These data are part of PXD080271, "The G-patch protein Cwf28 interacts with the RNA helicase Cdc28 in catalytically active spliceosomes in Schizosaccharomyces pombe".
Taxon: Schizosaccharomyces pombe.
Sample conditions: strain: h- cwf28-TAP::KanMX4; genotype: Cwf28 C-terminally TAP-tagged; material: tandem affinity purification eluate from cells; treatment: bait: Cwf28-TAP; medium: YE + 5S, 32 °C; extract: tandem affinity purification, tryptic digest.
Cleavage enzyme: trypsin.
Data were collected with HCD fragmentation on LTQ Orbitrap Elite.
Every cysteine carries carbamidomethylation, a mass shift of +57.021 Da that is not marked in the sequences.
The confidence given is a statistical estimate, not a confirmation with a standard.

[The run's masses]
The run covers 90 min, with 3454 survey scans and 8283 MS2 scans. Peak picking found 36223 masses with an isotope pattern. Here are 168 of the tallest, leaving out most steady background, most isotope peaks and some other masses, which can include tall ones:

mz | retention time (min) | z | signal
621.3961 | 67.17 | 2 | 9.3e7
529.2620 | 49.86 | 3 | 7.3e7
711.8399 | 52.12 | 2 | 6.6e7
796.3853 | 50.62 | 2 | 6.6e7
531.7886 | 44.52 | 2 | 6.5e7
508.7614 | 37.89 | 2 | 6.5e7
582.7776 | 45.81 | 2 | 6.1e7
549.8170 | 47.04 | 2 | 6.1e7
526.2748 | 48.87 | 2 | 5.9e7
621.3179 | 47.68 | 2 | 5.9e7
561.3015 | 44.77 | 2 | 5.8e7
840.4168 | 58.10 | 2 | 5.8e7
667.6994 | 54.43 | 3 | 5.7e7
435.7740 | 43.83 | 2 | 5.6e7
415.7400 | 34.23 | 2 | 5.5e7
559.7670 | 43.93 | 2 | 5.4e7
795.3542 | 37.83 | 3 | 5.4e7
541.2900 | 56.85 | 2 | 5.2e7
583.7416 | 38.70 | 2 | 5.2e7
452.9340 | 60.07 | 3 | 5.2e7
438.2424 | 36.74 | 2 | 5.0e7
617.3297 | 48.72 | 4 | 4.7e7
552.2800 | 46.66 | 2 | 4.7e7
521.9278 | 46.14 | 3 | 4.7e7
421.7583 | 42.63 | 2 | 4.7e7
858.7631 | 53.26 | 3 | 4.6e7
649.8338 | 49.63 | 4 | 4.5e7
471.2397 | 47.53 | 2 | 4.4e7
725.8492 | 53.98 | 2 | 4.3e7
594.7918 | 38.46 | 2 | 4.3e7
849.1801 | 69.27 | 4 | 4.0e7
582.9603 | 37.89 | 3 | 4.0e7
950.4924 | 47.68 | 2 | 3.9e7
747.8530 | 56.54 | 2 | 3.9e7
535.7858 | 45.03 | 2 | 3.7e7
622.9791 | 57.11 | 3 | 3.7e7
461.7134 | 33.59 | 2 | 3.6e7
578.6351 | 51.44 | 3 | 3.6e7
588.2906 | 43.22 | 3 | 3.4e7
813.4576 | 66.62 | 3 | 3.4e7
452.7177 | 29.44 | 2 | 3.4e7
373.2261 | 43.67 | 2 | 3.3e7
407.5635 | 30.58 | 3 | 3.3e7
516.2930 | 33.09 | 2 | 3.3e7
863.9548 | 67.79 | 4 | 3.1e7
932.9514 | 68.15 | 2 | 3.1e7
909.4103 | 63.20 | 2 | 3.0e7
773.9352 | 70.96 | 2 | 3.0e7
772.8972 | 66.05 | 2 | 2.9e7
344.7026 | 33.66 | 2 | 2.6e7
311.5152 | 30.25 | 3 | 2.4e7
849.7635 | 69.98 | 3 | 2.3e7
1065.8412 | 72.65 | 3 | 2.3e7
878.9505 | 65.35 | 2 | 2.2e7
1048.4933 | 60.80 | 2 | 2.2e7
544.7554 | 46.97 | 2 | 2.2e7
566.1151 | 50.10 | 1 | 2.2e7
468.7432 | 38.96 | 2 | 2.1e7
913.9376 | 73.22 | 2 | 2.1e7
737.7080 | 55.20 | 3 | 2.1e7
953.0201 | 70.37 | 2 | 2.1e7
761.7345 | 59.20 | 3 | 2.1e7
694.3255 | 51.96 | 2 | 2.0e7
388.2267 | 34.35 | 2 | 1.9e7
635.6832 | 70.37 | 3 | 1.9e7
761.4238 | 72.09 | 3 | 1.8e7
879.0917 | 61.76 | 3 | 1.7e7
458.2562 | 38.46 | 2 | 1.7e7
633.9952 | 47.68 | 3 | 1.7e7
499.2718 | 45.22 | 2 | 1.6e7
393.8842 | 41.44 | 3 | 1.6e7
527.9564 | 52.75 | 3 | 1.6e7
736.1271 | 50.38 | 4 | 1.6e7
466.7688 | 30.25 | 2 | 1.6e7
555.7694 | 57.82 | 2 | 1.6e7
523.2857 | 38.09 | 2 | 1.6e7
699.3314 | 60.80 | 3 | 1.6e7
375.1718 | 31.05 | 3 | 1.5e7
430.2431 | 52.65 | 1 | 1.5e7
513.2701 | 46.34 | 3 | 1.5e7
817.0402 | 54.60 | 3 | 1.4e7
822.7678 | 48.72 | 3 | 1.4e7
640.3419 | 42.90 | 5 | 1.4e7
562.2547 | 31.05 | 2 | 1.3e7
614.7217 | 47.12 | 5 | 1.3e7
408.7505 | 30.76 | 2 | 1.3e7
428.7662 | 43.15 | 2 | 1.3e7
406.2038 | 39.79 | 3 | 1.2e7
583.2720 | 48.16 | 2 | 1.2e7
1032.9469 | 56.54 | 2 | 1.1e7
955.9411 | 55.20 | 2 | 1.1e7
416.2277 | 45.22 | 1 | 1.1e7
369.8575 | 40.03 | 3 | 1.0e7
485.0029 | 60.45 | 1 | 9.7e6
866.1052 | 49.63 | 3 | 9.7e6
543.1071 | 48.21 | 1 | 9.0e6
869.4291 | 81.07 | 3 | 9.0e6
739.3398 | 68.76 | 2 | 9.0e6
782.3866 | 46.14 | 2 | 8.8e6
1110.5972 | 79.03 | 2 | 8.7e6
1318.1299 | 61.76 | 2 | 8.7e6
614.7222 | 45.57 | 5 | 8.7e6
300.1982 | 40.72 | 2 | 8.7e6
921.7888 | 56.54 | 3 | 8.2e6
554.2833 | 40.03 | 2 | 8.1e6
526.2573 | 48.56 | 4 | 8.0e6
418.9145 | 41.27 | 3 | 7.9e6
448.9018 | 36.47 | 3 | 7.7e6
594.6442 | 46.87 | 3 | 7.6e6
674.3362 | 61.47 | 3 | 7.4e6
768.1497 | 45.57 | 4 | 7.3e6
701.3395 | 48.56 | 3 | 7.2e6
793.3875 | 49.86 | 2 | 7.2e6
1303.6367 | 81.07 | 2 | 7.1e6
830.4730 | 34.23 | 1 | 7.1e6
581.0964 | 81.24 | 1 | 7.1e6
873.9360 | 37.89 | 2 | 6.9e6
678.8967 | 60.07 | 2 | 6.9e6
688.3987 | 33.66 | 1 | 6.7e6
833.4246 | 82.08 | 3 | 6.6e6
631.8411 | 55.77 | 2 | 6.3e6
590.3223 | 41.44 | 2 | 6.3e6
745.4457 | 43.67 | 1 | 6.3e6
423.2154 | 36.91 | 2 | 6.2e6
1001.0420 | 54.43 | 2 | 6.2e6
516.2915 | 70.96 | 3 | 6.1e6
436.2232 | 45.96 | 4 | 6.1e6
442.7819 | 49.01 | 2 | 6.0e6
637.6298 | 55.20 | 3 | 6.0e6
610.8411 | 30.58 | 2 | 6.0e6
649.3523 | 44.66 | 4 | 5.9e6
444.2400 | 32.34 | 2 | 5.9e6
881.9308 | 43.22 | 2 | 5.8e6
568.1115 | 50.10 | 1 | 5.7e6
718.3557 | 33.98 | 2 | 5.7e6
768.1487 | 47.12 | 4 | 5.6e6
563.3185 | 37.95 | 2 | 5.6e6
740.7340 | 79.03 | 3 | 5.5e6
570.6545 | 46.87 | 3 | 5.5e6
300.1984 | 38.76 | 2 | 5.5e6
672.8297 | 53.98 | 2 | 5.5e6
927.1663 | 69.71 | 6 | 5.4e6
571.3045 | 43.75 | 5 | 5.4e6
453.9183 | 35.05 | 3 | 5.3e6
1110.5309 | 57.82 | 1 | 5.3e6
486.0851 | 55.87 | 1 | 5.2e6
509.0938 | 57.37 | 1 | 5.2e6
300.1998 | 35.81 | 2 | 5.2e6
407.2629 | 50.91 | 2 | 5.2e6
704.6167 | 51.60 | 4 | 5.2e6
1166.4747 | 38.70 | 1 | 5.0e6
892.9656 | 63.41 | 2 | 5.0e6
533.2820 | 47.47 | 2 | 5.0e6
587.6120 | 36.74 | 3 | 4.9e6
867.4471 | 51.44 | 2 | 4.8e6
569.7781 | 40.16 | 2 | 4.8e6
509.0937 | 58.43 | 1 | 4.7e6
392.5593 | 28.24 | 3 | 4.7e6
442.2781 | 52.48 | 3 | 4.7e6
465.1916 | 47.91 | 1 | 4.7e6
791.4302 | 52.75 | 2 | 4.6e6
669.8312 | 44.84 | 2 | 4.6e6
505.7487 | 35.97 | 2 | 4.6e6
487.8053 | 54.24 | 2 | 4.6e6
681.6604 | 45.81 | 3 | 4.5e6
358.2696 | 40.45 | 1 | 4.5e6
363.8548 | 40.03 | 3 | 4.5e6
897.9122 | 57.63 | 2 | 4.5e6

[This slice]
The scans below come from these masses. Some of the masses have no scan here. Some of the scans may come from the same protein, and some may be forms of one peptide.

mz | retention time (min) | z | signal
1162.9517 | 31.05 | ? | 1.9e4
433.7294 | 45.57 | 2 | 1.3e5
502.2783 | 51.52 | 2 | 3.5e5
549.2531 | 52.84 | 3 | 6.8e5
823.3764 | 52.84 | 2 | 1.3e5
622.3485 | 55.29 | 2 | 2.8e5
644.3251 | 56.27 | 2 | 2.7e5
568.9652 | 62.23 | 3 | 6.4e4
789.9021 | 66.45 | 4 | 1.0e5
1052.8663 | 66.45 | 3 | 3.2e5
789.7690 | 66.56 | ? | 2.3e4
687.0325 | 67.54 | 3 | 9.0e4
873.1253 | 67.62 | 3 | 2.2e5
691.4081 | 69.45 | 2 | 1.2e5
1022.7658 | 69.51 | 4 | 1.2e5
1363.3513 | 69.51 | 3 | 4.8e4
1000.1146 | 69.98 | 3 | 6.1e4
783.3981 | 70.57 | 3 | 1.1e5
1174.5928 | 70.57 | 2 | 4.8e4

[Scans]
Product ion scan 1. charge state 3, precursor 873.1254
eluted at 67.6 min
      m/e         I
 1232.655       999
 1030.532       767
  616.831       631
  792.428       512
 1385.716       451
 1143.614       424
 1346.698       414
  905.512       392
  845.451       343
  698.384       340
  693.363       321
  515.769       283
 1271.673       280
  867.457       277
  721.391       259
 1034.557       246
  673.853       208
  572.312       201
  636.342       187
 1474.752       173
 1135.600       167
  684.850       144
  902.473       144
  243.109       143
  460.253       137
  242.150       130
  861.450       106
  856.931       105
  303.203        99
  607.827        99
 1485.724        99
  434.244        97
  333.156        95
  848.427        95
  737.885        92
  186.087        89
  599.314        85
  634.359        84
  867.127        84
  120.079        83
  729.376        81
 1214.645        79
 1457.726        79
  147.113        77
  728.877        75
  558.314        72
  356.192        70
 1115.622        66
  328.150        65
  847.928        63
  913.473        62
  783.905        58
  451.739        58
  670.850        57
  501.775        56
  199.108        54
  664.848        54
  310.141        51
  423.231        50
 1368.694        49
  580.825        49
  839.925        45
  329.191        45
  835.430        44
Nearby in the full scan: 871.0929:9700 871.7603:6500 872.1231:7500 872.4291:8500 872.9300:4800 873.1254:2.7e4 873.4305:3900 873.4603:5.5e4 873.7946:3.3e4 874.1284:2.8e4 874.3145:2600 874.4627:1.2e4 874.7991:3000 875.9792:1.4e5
Annotation:
- y1, 147.113
- y3, 303.203
- y4, 434.244
- y6, 634.359
- y7, 721.391
- y8, 792.428
- y9, 905.512
- y10, 1034.557
- y11, 1135.600
- y12, 1232.655
- y12(2+), 616.831
- y13, 1346.698
- y13(2+), 673.853
- y14, 1474.752
- y14(2+), 737.885
- y23(3+), 835.430
- b5, 599.314
- b6, 698.384
- b7, 845.451
- b7(2+), 423.231
- b8, 902.473
- b8(2+), 451.739
- b9, 1030.532
- b9(2+), 515.769
- b10, 1143.614
- b10(2+), 572.312
- b11, 1271.673
- b11(2+), 636.342
- b12, 1385.716
- b12(2+), 693.363
- b15(2+), 856.931
- b16(2+), 913.473
- y12-H2O, 1214.645
- y12-H2O(2+), 607.827
- y13-H2O(2+), 664.848
- y14-NH3, 1457.726
- y14-H2O(2+), 728.877
- b12-NH3, 1368.694
- b12-NH3(2+), 684.850
- b14-NH3(2+), 783.905
- b15-H2O(2+), 847.928
- b15-NH3(2+), 848.427
- a10, 1115.622
- prec-H2O(3+), 867.127
- prec-NH3(3+), 867.457
- int GQ, 186.087
- int PT, 199.108
- int QI, 242.150
- int QN, 243.109
- int PTE-H2O, 310.141
- int PTE, 328.150
- int FGQ, 333.156
- int IQN, 356.192
- imm F, 120.079
- y14-H2O(2+)+i, 729.376
Candidate sequences:
  LRAEEVFGQIQNPTEIASSIMGVK (near certain)
Protein: U2 small nuclear ribonucleoprotein A' (lea1, Q9USX8)

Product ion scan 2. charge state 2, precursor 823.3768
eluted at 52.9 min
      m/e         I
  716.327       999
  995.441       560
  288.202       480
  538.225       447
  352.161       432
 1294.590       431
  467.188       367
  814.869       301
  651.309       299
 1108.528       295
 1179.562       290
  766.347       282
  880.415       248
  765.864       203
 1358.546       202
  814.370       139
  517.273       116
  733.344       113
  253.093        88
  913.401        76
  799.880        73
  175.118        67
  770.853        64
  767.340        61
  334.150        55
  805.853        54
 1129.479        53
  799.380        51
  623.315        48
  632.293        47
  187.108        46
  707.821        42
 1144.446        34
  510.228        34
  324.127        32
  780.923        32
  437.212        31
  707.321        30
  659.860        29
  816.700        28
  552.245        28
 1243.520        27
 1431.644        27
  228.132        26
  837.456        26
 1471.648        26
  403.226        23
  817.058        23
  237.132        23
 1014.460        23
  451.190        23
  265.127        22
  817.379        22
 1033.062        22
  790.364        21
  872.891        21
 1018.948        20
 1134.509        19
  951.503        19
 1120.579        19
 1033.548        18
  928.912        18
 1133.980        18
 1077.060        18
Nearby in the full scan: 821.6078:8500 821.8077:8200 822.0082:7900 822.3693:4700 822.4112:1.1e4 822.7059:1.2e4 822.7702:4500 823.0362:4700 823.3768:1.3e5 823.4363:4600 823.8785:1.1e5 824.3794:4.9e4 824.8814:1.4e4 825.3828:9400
Annotation:
- y1, 175.118
- y2, 288.202
- y3, 403.226
- y4, 517.273
- y5, 632.293
- y6, 733.344
- y7, 880.415
- y8, 995.441
- y9, 1108.528
- y10, 1179.562
- y11, 1294.590
- y12, 1431.644
- y12(2+), 716.327
- y13(2+), 765.864
- b3, 352.161
- b4, 467.188
- b5, 538.225
- b6, 651.309
- b8, 913.401
- b9, 1014.460
- b10, 1129.479
- b11, 1243.520
- b12, 1358.546
- y12-H2O(2+), 707.321
- y12-NH3(2+), 707.821
- b3-H2O, 334.150
- a2, 187.108
- a5, 510.228
- a6, 623.315
- prec-H2O(2+), 814.370
- prec-NH3(2+), 814.869
- int VH, 237.132
- int HD, 253.093
- int HDA, 324.127
- int HDAI, 437.212
Candidate sequences:
  DVHDAIDFTDNDIR (near certain)
Protein: U2 small nuclear ribonucleoprotein A' (lea1, Q9USX8)

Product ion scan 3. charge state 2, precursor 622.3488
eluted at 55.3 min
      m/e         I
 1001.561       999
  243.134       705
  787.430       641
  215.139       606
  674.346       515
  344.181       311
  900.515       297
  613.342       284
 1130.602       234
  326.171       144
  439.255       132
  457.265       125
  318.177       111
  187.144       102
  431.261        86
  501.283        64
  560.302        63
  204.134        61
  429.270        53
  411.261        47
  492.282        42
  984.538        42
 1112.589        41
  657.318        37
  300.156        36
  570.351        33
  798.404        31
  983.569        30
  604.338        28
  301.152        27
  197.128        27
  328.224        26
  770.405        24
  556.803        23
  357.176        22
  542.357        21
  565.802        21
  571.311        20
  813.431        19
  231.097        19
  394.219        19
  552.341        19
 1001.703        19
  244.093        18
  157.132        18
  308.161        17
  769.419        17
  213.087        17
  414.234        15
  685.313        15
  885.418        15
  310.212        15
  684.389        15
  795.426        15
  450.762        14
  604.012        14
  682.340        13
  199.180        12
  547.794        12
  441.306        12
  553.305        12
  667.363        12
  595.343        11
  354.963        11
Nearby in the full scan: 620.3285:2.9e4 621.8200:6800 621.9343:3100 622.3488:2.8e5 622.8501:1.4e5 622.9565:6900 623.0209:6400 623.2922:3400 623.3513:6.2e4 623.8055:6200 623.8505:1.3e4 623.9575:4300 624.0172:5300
Annotation:
- y2, 204.134
- y3, 318.177
- y4, 431.261
- y5, 560.302
- y6, 674.346
- y7, 787.430
- y7(2+), 394.219
- y8, 900.515
- y8(2+), 450.762
- y9, 1001.561
- y9(2+), 501.283
- y10, 1130.602
- y10(2+), 565.802
- b2, 243.134
- b3, 344.181
- b4, 457.265
- b5, 570.351
- b6, 684.389
- b7, 813.431
- y3-NH3, 301.152
- y4-NH3, 414.234
- y6-NH3, 657.318
- y7-H2O, 769.419
- y7-NH3, 770.405
- y9-NH3, 984.538
- y9-H2O(2+), 492.282
- y10-H2O, 1112.589
- y10-H2O(2+), 556.803
- b3-H2O, 326.171
- b4-H2O, 439.255
- b5-H2O, 552.341
- b6-NH3, 667.363
- b7-H2O, 795.426
- a2, 215.139
- a4, 429.270
- a5, 542.357
- prec-H2O(2+), 613.342
- int ET-H2O, 213.087
- int ET, 231.097
- int NE, 244.093
- int TLI-H2O, 310.212
- int TLI, 328.224
- int INE, 357.176
Candidate sequences:
  IETLINELNGK (near certain)
Protein: Large ribosomal subunit protein P2A (rpp201, P08094)

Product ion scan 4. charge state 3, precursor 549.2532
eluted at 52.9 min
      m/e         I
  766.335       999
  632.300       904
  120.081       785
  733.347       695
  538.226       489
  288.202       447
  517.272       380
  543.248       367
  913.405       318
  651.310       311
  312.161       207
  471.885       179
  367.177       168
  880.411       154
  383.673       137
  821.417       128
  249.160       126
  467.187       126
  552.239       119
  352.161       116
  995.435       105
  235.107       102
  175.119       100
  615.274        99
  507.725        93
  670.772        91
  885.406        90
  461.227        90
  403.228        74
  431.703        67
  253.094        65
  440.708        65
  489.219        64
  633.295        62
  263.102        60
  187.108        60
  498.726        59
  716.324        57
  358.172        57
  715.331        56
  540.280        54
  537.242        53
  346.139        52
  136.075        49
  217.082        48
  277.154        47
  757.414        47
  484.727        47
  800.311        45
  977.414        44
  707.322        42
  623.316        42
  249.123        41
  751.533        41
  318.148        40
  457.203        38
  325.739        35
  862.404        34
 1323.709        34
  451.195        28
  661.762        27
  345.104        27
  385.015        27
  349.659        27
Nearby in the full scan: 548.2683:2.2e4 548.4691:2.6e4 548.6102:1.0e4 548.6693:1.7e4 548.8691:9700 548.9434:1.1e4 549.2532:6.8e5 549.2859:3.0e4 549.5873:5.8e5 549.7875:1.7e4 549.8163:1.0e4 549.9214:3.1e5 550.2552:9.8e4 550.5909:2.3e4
Same neutral mass as scan 2, in a different charge state and at about the same time. Shared peaks include that scan's y2, y3, y4, y5, y6, y7, y8 and y12(2+).
Annotation:
- y1, 175.119
- y2, 288.202
- y3, 403.228
- y4, 517.272
- y5, 632.300
- y6, 733.347
- y6(2+), 367.177
- y7, 880.411
- y7(2+), 440.708
- y8, 995.435
- y12(2+), 716.324
- b3, 352.161
- b4, 467.187
- b5, 538.226
- b6, 651.310
- b7, 766.335
- b7(2+), 383.673
- b8, 913.405
- b8(2+), 457.203
- b9(2+), 507.725
- y5-NH3, 615.274
- y6-H2O, 715.331
- y6-H2O(2+), 358.172
- y7-H2O, 862.404
- y7-H2O(2+), 431.703
- y8-H2O(2+), 489.219
- y12-H2O(2+), 707.322
- b6-H2O, 633.295
- b9-H2O(2+), 498.726
- b12-H2O(2+), 670.772
- a2, 187.108
- a6, 623.316
- a8, 885.406
- prec-H2O(3+), 543.248
- int TD, 217.082
- int DF-CO, 235.107
- int FT, 249.123
- int HD, 253.094
- int DF, 263.102
- int DND, 345.104
- imm F, 120.081
Candidate sequences:
  DVHDAIDFTDNDIR (near certain)
Protein: U2 small nuclear ribonucleoprotein A' (lea1, Q9USX8)

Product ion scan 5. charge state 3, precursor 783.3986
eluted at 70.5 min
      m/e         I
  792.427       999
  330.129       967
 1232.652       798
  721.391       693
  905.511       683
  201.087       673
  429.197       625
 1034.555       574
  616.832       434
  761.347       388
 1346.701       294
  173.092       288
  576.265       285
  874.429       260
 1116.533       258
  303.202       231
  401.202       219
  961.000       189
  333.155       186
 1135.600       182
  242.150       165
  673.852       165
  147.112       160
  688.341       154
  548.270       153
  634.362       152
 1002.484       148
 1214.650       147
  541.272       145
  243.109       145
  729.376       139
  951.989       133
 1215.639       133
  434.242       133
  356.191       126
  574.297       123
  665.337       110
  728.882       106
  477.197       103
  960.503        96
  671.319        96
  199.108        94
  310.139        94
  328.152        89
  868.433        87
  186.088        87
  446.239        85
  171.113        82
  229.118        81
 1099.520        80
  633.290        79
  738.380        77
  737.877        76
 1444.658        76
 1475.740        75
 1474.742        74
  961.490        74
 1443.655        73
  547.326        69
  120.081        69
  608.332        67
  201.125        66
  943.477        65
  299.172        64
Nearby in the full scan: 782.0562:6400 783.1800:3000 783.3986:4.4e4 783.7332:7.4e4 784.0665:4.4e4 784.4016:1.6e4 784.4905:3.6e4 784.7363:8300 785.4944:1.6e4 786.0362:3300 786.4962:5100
Relative to scan 1, the neutral mass is about 269.18 Da lighter. Recurring here: that scan's y10, y11, y12, y12(2+), y13, y13(2+), y14 and y14(2+). Moved by the same mass: scan 1's b5 to 330.129 (b3 here), b6 to 429.197 (b4 here), b7 to 576.265 (b5 here), b8 to 633.290 (b6 here), b9 to 761.347 (b7 here).
Annotation:
- y1, 147.112
- y3, 303.202
- y4, 434.242
- y5, 547.326
- y6, 634.362
- y7, 721.391
- y8, 792.427
- y9, 905.511
- y10, 1034.555
- y11, 1135.600
- y12, 1232.652
- y12(2+), 616.832
- y13, 1346.701
- y13(2+), 673.852
- y14, 1474.742
- y14(2+), 737.877
- y18(2+), 960.503
- b2, 201.087
- b3, 330.129
- b4, 429.197
- b5, 576.265
- b6, 633.290
- b7, 761.347
- b8, 874.429
- b9, 1002.484
- b10, 1116.533
- y12-H2O, 1214.650
- y12-NH3, 1215.639
- y13-NH3(2+), 665.337
- y14-H2O(2+), 728.882
- y14-NH3(2+), 729.376
- y18-NH3(2+), 951.989
- a2, 173.092
- a4, 401.202
- a5, 548.270
- int PT-CO, 171.113
- int GQ, 186.088
- int PT, 199.108
- int SI, 201.125
- int EV, 229.118
- int QI, 242.150
- int QN, 243.109
- int GQI, 299.172
- int PTE-H2O, 310.139
- int PTE, 328.152
- int FGQ, 333.155
- int IQN, 356.191
- int FGQI, 446.239
- imm F, 120.081
- y14(2+)+i, 738.380
- y18(2+)+i, 961.000
- y14+i, 1475.740
Candidate sequences:
  AEEVFGQIQNPTEIASSIMGVK (near certain)
Protein: U2 small nuclear ribonucleoprotein A' (lea1, Q9USX8)

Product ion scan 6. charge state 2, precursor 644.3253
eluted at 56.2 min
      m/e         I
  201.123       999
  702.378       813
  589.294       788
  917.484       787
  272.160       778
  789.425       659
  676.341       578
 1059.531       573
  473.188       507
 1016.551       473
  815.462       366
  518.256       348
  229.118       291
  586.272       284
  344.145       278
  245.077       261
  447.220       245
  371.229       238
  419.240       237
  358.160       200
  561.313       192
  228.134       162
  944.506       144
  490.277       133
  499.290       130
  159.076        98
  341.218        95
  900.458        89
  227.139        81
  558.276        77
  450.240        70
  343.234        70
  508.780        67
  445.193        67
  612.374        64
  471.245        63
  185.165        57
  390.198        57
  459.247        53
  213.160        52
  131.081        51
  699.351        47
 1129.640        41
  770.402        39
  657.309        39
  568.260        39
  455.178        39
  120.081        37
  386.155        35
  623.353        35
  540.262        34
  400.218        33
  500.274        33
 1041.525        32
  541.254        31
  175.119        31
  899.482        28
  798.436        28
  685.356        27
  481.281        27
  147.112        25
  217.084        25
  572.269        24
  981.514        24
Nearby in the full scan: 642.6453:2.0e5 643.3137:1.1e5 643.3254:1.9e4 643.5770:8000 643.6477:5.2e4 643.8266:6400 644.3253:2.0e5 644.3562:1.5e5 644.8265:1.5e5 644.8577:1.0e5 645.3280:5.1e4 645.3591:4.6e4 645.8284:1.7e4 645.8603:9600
Annotation:
- y1, 147.112
- y3, 390.198
- y4, 447.220
- y5, 518.256
- y6, 589.294
- y7, 702.378
- y8, 815.462
- y9, 944.506
- y10, 1059.531
- b2, 229.118
- b3, 344.145
- b4, 473.188
- b5, 586.272
- b6, 699.351
- y6-NH3, 572.269
- y7-NH3, 685.356
- y8-NH3, 798.436
- y10-H2O, 1041.525
- b4-H2O, 455.178
- b5-H2O, 568.260
- a2, 201.123
- a4, 445.193
- a5, 558.276
- int DE-CO, 217.084
- int DE, 245.077
- int IDE, 358.160
- int IDEL, 471.245
Candidate sequences:
  DIDELIAAGNEK (near certain)
Protein: Large ribosomal subunit protein P2A (rpp201, P08094) (or a close relative)
Probably co-isolated: SAIVQIDAAPFR [z=2] - b2 159.076, y1 175.119, b3 272.160, b4 371.229, y3 419.240, y4 490.277, b5 499.290, y5 561.313, b6 612.374, y6 676.341, y7 789.425, y8 917.484, y9 1016.551, y10 1129.640

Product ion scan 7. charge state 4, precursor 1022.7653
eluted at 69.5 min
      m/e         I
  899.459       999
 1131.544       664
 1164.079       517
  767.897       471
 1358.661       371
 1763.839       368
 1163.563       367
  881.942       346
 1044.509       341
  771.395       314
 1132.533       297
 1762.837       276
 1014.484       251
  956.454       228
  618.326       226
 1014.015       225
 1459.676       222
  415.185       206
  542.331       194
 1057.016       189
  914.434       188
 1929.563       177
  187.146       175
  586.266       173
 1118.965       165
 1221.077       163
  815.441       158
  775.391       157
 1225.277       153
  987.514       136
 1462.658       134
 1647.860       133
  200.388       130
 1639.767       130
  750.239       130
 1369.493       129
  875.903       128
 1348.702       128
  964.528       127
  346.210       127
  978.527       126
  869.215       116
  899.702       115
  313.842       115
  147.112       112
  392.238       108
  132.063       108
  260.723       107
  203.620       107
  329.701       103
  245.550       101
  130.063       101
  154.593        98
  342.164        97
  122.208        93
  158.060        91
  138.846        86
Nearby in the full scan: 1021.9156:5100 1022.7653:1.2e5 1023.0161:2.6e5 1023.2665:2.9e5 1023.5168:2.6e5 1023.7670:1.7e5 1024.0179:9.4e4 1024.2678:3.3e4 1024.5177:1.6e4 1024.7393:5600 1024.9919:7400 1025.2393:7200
Annotation:
- y1, 147.112
- y3, 346.210
- y5, 542.331
- y7, 771.395
- y9, 1044.509
- y10, 1131.544
- y12, 1358.661
- y16(2+), 899.459
- y21(2+), 1163.563
- y22(2+), 1221.077
- y33(3+), 1225.277
- b9, 978.527
- b11(2+), 618.326
- b12, 1348.702
- b14(2+), 767.897
- b15, 1647.860
- b16(2+), 881.942
- y18-NH3(2+), 1014.484
- b15-H2O(2+), 815.441
- b19-NH3(2+), 1014.015
- a2, 187.146
Candidate sequences:
  TLSLAQNHLQEIADLDPLASCPQLTNLSCIDNPVAQK (very likely)
Protein: U2 small nuclear ribonucleoprotein A' (lea1, Q9USX8)

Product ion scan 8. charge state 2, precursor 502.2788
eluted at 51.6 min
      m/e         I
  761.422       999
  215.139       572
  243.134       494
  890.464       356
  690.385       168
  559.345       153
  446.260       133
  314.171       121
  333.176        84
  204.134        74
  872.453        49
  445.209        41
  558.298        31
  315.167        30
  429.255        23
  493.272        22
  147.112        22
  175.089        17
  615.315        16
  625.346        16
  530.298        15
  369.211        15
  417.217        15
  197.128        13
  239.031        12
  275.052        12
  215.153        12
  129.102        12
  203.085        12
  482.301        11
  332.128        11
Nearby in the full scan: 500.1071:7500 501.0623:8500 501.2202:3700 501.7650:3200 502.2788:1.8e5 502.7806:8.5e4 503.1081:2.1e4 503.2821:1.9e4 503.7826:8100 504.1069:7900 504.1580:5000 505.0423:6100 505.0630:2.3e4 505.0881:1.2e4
Annotation:
- y1, 147.112
- y2, 204.134
- y3, 333.176
- y4, 446.260
- y5, 559.345
- y6, 690.385
- y7, 761.422
- y8, 890.464
- b2, 243.134
- b3, 314.171
- b4, 445.209
- b5, 558.298
- y1-H2O, 129.102
- y3-H2O, 315.167
- y8-H2O, 872.453
- a2, 215.139
- a4, 417.217
- a5, 530.298
- prec-H2O(2+), 493.272
- int AM-CO, 175.089
- int AM, 203.085
- int EAM, 332.128
- int AMLL, 429.255
Candidate sequences:
  LEAMLLEGK (near certain)
Protein: U2 small nuclear ribonucleoprotein A' (lea1, Q9USX8)

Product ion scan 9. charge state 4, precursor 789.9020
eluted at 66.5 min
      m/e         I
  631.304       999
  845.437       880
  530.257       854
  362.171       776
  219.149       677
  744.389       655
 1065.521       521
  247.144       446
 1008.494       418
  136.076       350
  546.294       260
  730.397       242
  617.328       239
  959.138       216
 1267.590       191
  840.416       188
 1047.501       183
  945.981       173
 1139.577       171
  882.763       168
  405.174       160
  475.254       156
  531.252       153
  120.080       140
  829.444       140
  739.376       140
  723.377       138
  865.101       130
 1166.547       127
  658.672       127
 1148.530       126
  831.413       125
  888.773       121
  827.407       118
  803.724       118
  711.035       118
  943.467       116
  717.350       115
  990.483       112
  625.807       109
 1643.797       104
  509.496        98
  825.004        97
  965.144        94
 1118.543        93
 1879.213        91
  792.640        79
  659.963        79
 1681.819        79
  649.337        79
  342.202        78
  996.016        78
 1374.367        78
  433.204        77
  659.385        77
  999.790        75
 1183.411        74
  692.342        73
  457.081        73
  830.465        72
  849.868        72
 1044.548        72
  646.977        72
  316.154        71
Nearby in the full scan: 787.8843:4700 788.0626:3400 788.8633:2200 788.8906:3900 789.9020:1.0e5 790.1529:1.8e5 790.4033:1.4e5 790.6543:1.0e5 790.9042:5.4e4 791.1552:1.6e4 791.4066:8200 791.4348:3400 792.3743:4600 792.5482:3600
Annotation:
- y3, 433.204
- y4, 530.257
- y5, 631.304
- y5(2+), 316.154
- y6, 744.389
- y7, 845.437
- y8, 1008.494
- y9, 1065.521
- y13(2+), 739.376
- b2, 247.144
- b3, 362.171
- b4, 475.254
- b5, 546.294
- b6, 617.328
- b16(2+), 840.416
- b19(2+), 996.016
- y8-H2O, 990.483
- y9-H2O, 1047.501
- b16-H2O(2+), 831.413
- a2, 219.149
- imm F, 120.080
- imm Y, 136.076
Candidate sequences:
  VFDLAALVQSHPEANSPITTGYTLTPEER (near certain)
Protein: U2 small nuclear ribonucleoprotein A' (lea1, Q9USX8)

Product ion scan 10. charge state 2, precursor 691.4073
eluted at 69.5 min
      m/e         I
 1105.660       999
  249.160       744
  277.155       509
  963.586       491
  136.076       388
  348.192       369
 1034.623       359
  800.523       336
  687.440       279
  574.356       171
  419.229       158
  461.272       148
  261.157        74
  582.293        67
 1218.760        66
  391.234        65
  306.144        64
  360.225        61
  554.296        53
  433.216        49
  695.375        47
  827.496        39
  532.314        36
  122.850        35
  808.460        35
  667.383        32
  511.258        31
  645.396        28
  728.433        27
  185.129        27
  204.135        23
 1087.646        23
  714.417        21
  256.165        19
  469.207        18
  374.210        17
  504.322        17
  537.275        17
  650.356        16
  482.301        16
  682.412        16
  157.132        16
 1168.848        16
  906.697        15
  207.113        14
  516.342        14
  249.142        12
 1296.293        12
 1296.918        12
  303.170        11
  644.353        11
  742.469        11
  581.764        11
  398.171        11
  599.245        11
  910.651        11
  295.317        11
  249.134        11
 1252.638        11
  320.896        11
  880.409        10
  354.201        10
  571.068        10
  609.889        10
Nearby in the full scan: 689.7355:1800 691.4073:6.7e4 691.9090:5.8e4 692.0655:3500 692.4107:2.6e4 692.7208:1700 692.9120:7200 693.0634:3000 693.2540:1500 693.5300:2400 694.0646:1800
Annotation:
- y2, 204.135
- y3, 261.157
- y4, 360.225
- y5, 461.272
- y6, 574.356
- y7, 687.440
- y8, 800.523
- y9, 963.586
- y9(2+), 482.301
- y10, 1034.623
- y11, 1105.660
- b2, 277.155
- b3, 348.192
- b4, 419.229
- b5, 582.293
- b6, 695.375
- b7, 808.460
- y11-H2O, 1087.646
- a2, 249.160
- a4, 391.234
- a5, 554.296
- a6, 667.383
- int LA-CO, 157.132
- int LA, 185.129
- int LAA, 256.165
- int AAY, 306.144
- imm Y, 136.076
Candidate sequences:
  YLAAYLLLTVGGK (near certain)
Protein: Large ribosomal subunit protein P2A (rpp201, P08094) (or a close relative)

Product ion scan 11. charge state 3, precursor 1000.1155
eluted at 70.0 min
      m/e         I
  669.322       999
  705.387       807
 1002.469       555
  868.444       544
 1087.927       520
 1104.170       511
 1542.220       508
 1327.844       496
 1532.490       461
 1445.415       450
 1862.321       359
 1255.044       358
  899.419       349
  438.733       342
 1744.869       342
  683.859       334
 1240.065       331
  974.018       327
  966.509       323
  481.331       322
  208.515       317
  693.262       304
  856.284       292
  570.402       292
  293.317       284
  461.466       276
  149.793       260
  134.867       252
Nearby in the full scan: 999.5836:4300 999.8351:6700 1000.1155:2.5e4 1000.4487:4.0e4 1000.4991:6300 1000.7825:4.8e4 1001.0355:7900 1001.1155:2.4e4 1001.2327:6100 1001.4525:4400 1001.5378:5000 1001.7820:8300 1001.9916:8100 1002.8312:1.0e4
Annotation: none
Candidate sequences: unidentified

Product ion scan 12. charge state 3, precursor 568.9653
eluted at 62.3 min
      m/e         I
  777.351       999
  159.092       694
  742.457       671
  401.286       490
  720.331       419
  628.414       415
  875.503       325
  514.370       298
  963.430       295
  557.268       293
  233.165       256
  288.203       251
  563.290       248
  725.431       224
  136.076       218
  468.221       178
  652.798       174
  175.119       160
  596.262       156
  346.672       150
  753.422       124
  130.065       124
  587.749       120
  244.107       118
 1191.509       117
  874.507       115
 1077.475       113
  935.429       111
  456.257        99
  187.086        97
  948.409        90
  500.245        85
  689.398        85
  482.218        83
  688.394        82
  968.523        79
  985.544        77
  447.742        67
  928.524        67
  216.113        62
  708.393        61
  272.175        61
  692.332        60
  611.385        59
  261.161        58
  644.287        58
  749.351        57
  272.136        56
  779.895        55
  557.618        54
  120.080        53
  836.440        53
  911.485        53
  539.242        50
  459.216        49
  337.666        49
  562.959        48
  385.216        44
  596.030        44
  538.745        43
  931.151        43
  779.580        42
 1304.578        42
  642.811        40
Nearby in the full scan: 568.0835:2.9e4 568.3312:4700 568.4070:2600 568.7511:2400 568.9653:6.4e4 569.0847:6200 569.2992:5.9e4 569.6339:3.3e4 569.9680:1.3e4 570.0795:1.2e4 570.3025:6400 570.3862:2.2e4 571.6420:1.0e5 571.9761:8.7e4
Annotation:
- y1, 175.119
- y2, 288.203
- y3, 401.286
- y4, 514.370
- y5, 628.414
- y6, 742.457
- b2, 272.136
- b3, 385.216
- b4, 500.245
- b5, 557.268
- b6, 720.331
- b7, 777.351
- b8, 963.430
- b8(2+), 482.218
- b9, 1077.475
- b9(2+), 539.242
- b10, 1191.509
- b10(2+), 596.262
- b11(2+), 652.798
- y5-NH3, 611.385
- y6-NH3, 725.431
- y7-NH3(2+), 456.257
- y8-NH3, 968.523
- b10-NH3(2+), 587.749
- b11-NH3(2+), 644.287
- a6, 692.332
- a7, 749.351
- a8, 935.429
- prec-H2O(3+), 562.959
- prec-NH3(3+), 563.290
- int GW-CO, 216.113
- int GW, 244.107
- imm Y, 136.076
- imm W, 159.092
Candidate sequences:
  DRLDGYGWNNLILR (near certain)
Protein: Eukaryotic translation initiation factor 3 subunit G (tif35, P78795)

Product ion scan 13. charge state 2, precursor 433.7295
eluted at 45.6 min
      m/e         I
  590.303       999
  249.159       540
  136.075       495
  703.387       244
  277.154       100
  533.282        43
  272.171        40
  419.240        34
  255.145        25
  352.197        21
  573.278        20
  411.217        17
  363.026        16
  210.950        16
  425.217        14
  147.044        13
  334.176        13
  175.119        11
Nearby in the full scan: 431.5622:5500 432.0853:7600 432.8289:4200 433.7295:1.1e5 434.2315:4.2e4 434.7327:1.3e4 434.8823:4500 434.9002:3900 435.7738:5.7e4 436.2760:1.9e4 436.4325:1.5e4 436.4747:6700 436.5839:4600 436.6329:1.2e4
Annotation:
- y1, 175.119
- y2, 272.171
- y3, 419.240
- y4, 533.282
- y5, 590.303
- y6, 703.387
- y6(2+), 352.197
- b2, 277.154
- b3, 334.176
- y2-NH3, 255.145
- y5-NH3, 573.278
- a2, 249.159
- prec-NH3(2+), 425.217
- imm Y, 136.075
Candidate sequences:
  YLGNFPR (near certain)
Protein: U2 small nuclear ribonucleoprotein A' (lea1, Q9USX8)

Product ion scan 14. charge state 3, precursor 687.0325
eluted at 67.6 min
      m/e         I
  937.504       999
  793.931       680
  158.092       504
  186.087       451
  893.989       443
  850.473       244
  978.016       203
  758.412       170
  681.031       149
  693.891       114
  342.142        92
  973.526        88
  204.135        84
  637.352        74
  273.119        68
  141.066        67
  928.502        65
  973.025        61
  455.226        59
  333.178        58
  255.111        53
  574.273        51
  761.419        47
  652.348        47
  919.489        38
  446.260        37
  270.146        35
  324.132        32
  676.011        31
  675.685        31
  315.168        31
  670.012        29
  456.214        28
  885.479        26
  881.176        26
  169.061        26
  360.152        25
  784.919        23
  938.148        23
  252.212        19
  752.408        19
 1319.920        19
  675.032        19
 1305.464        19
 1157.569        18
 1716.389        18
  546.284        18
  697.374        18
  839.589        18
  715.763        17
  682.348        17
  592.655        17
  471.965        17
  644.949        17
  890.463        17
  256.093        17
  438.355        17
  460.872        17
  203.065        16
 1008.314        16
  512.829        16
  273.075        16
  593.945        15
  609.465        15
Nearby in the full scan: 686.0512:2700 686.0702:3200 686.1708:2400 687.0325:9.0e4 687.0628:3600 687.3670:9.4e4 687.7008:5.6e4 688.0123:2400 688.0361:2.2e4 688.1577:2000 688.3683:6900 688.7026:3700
Relative to scan 8, this peptide measures about 1055.53 Da heavier. Shared peaks include scan 8's y2, y3, y4, y7 and y8.
Annotation:
- y2, 204.135
- y3, 333.178
- y4, 446.260
- y7, 761.419
- y8, 890.463
- y11(2+), 637.352
- y12(2+), 693.891
- y13(2+), 758.412
- y14(2+), 793.931
- y15(2+), 850.473
- y16(2+), 893.989
- y17(2+), 937.504
- y18(2+), 973.025
- b2, 186.087
- b3, 273.119
- b4, 360.152
- y3-H2O, 315.168
- y14-H2O(2+), 784.919
- y16-NH3(2+), 885.479
- y17-H2O(2+), 928.502
- b2-NH3, 169.061
- b3-H2O, 255.111
- b3-NH3, 256.093
- b4-H2O, 342.142
- b5-H2O, 455.226
- a2, 158.092
- prec-H2O(3+), 681.031
- y18(2+)+i, 973.526
Candidate sequences:
  NASSIAEINRLEAMLLEGK (near certain)
Protein: U2 small nuclear ribonucleoprotein A' (lea1, Q9USX8)

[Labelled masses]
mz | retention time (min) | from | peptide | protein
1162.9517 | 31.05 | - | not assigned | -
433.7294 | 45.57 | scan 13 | YLGNFPR | lea1
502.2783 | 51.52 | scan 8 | LEAMLLEGK | lea1
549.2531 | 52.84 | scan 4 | DVHDAIDFTDNDIR | lea1
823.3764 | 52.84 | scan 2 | DVHDAIDFTDNDIR | lea1
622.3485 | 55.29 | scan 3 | IETLINELNGK | rpp201
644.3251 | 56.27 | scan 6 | DIDELIAAGNEK | rpp201 (or a close relative)
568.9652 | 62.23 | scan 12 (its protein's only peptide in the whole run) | DRLDGYGWNNLILR | tif35 (rests on one peptide)
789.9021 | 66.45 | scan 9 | VFDLAALVQSHPEANSPITTGYTLTPEER | lea1
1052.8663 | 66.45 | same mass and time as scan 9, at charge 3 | VFDLAALVQSHPEANSPITTGYTLTPEER | lea1
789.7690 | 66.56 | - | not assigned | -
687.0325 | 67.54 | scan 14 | NASSIAEINRLEAMLLEGK | lea1
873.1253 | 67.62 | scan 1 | LRAEEVFGQIQNPTEIASSIMGVK | lea1
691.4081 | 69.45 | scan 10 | YLAAYLLLTVGGK | rpp201 (or a close relative)
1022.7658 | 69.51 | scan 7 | TLSLAQNHLQEIADLDPLASCPQLTNLSCIDNPVAQK | lea1
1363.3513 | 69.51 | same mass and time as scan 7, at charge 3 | TLSLAQNHLQEIADLDPLASCPQLTNLSCIDNPVAQK | lea1
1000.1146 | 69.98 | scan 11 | not assigned | -
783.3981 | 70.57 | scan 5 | AEEVFGQIQNPTEIASSIMGVK | lea1
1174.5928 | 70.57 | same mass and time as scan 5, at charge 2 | AEEVFGQIQNPTEIASSIMGVK | lea1

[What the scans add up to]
- Scans 1, 2, 4, 5, 7, 8, 9, 13 and 14: 8 peptides of U2 small nuclear ribonucleoprotein A' (lea1, Q9USX8). These scans cover residues 41-61, 91-127, 155-178, 181-209 and 218-236 of its 239 residues.
- Scans 3, 6 and 10: 3 peptides of Large ribosomal subunit protein P2A (rpp201, P08094). These scans cover residues 3-15 and 39-61 of its 110 residues. 2 of the peptides could also come from a close relative.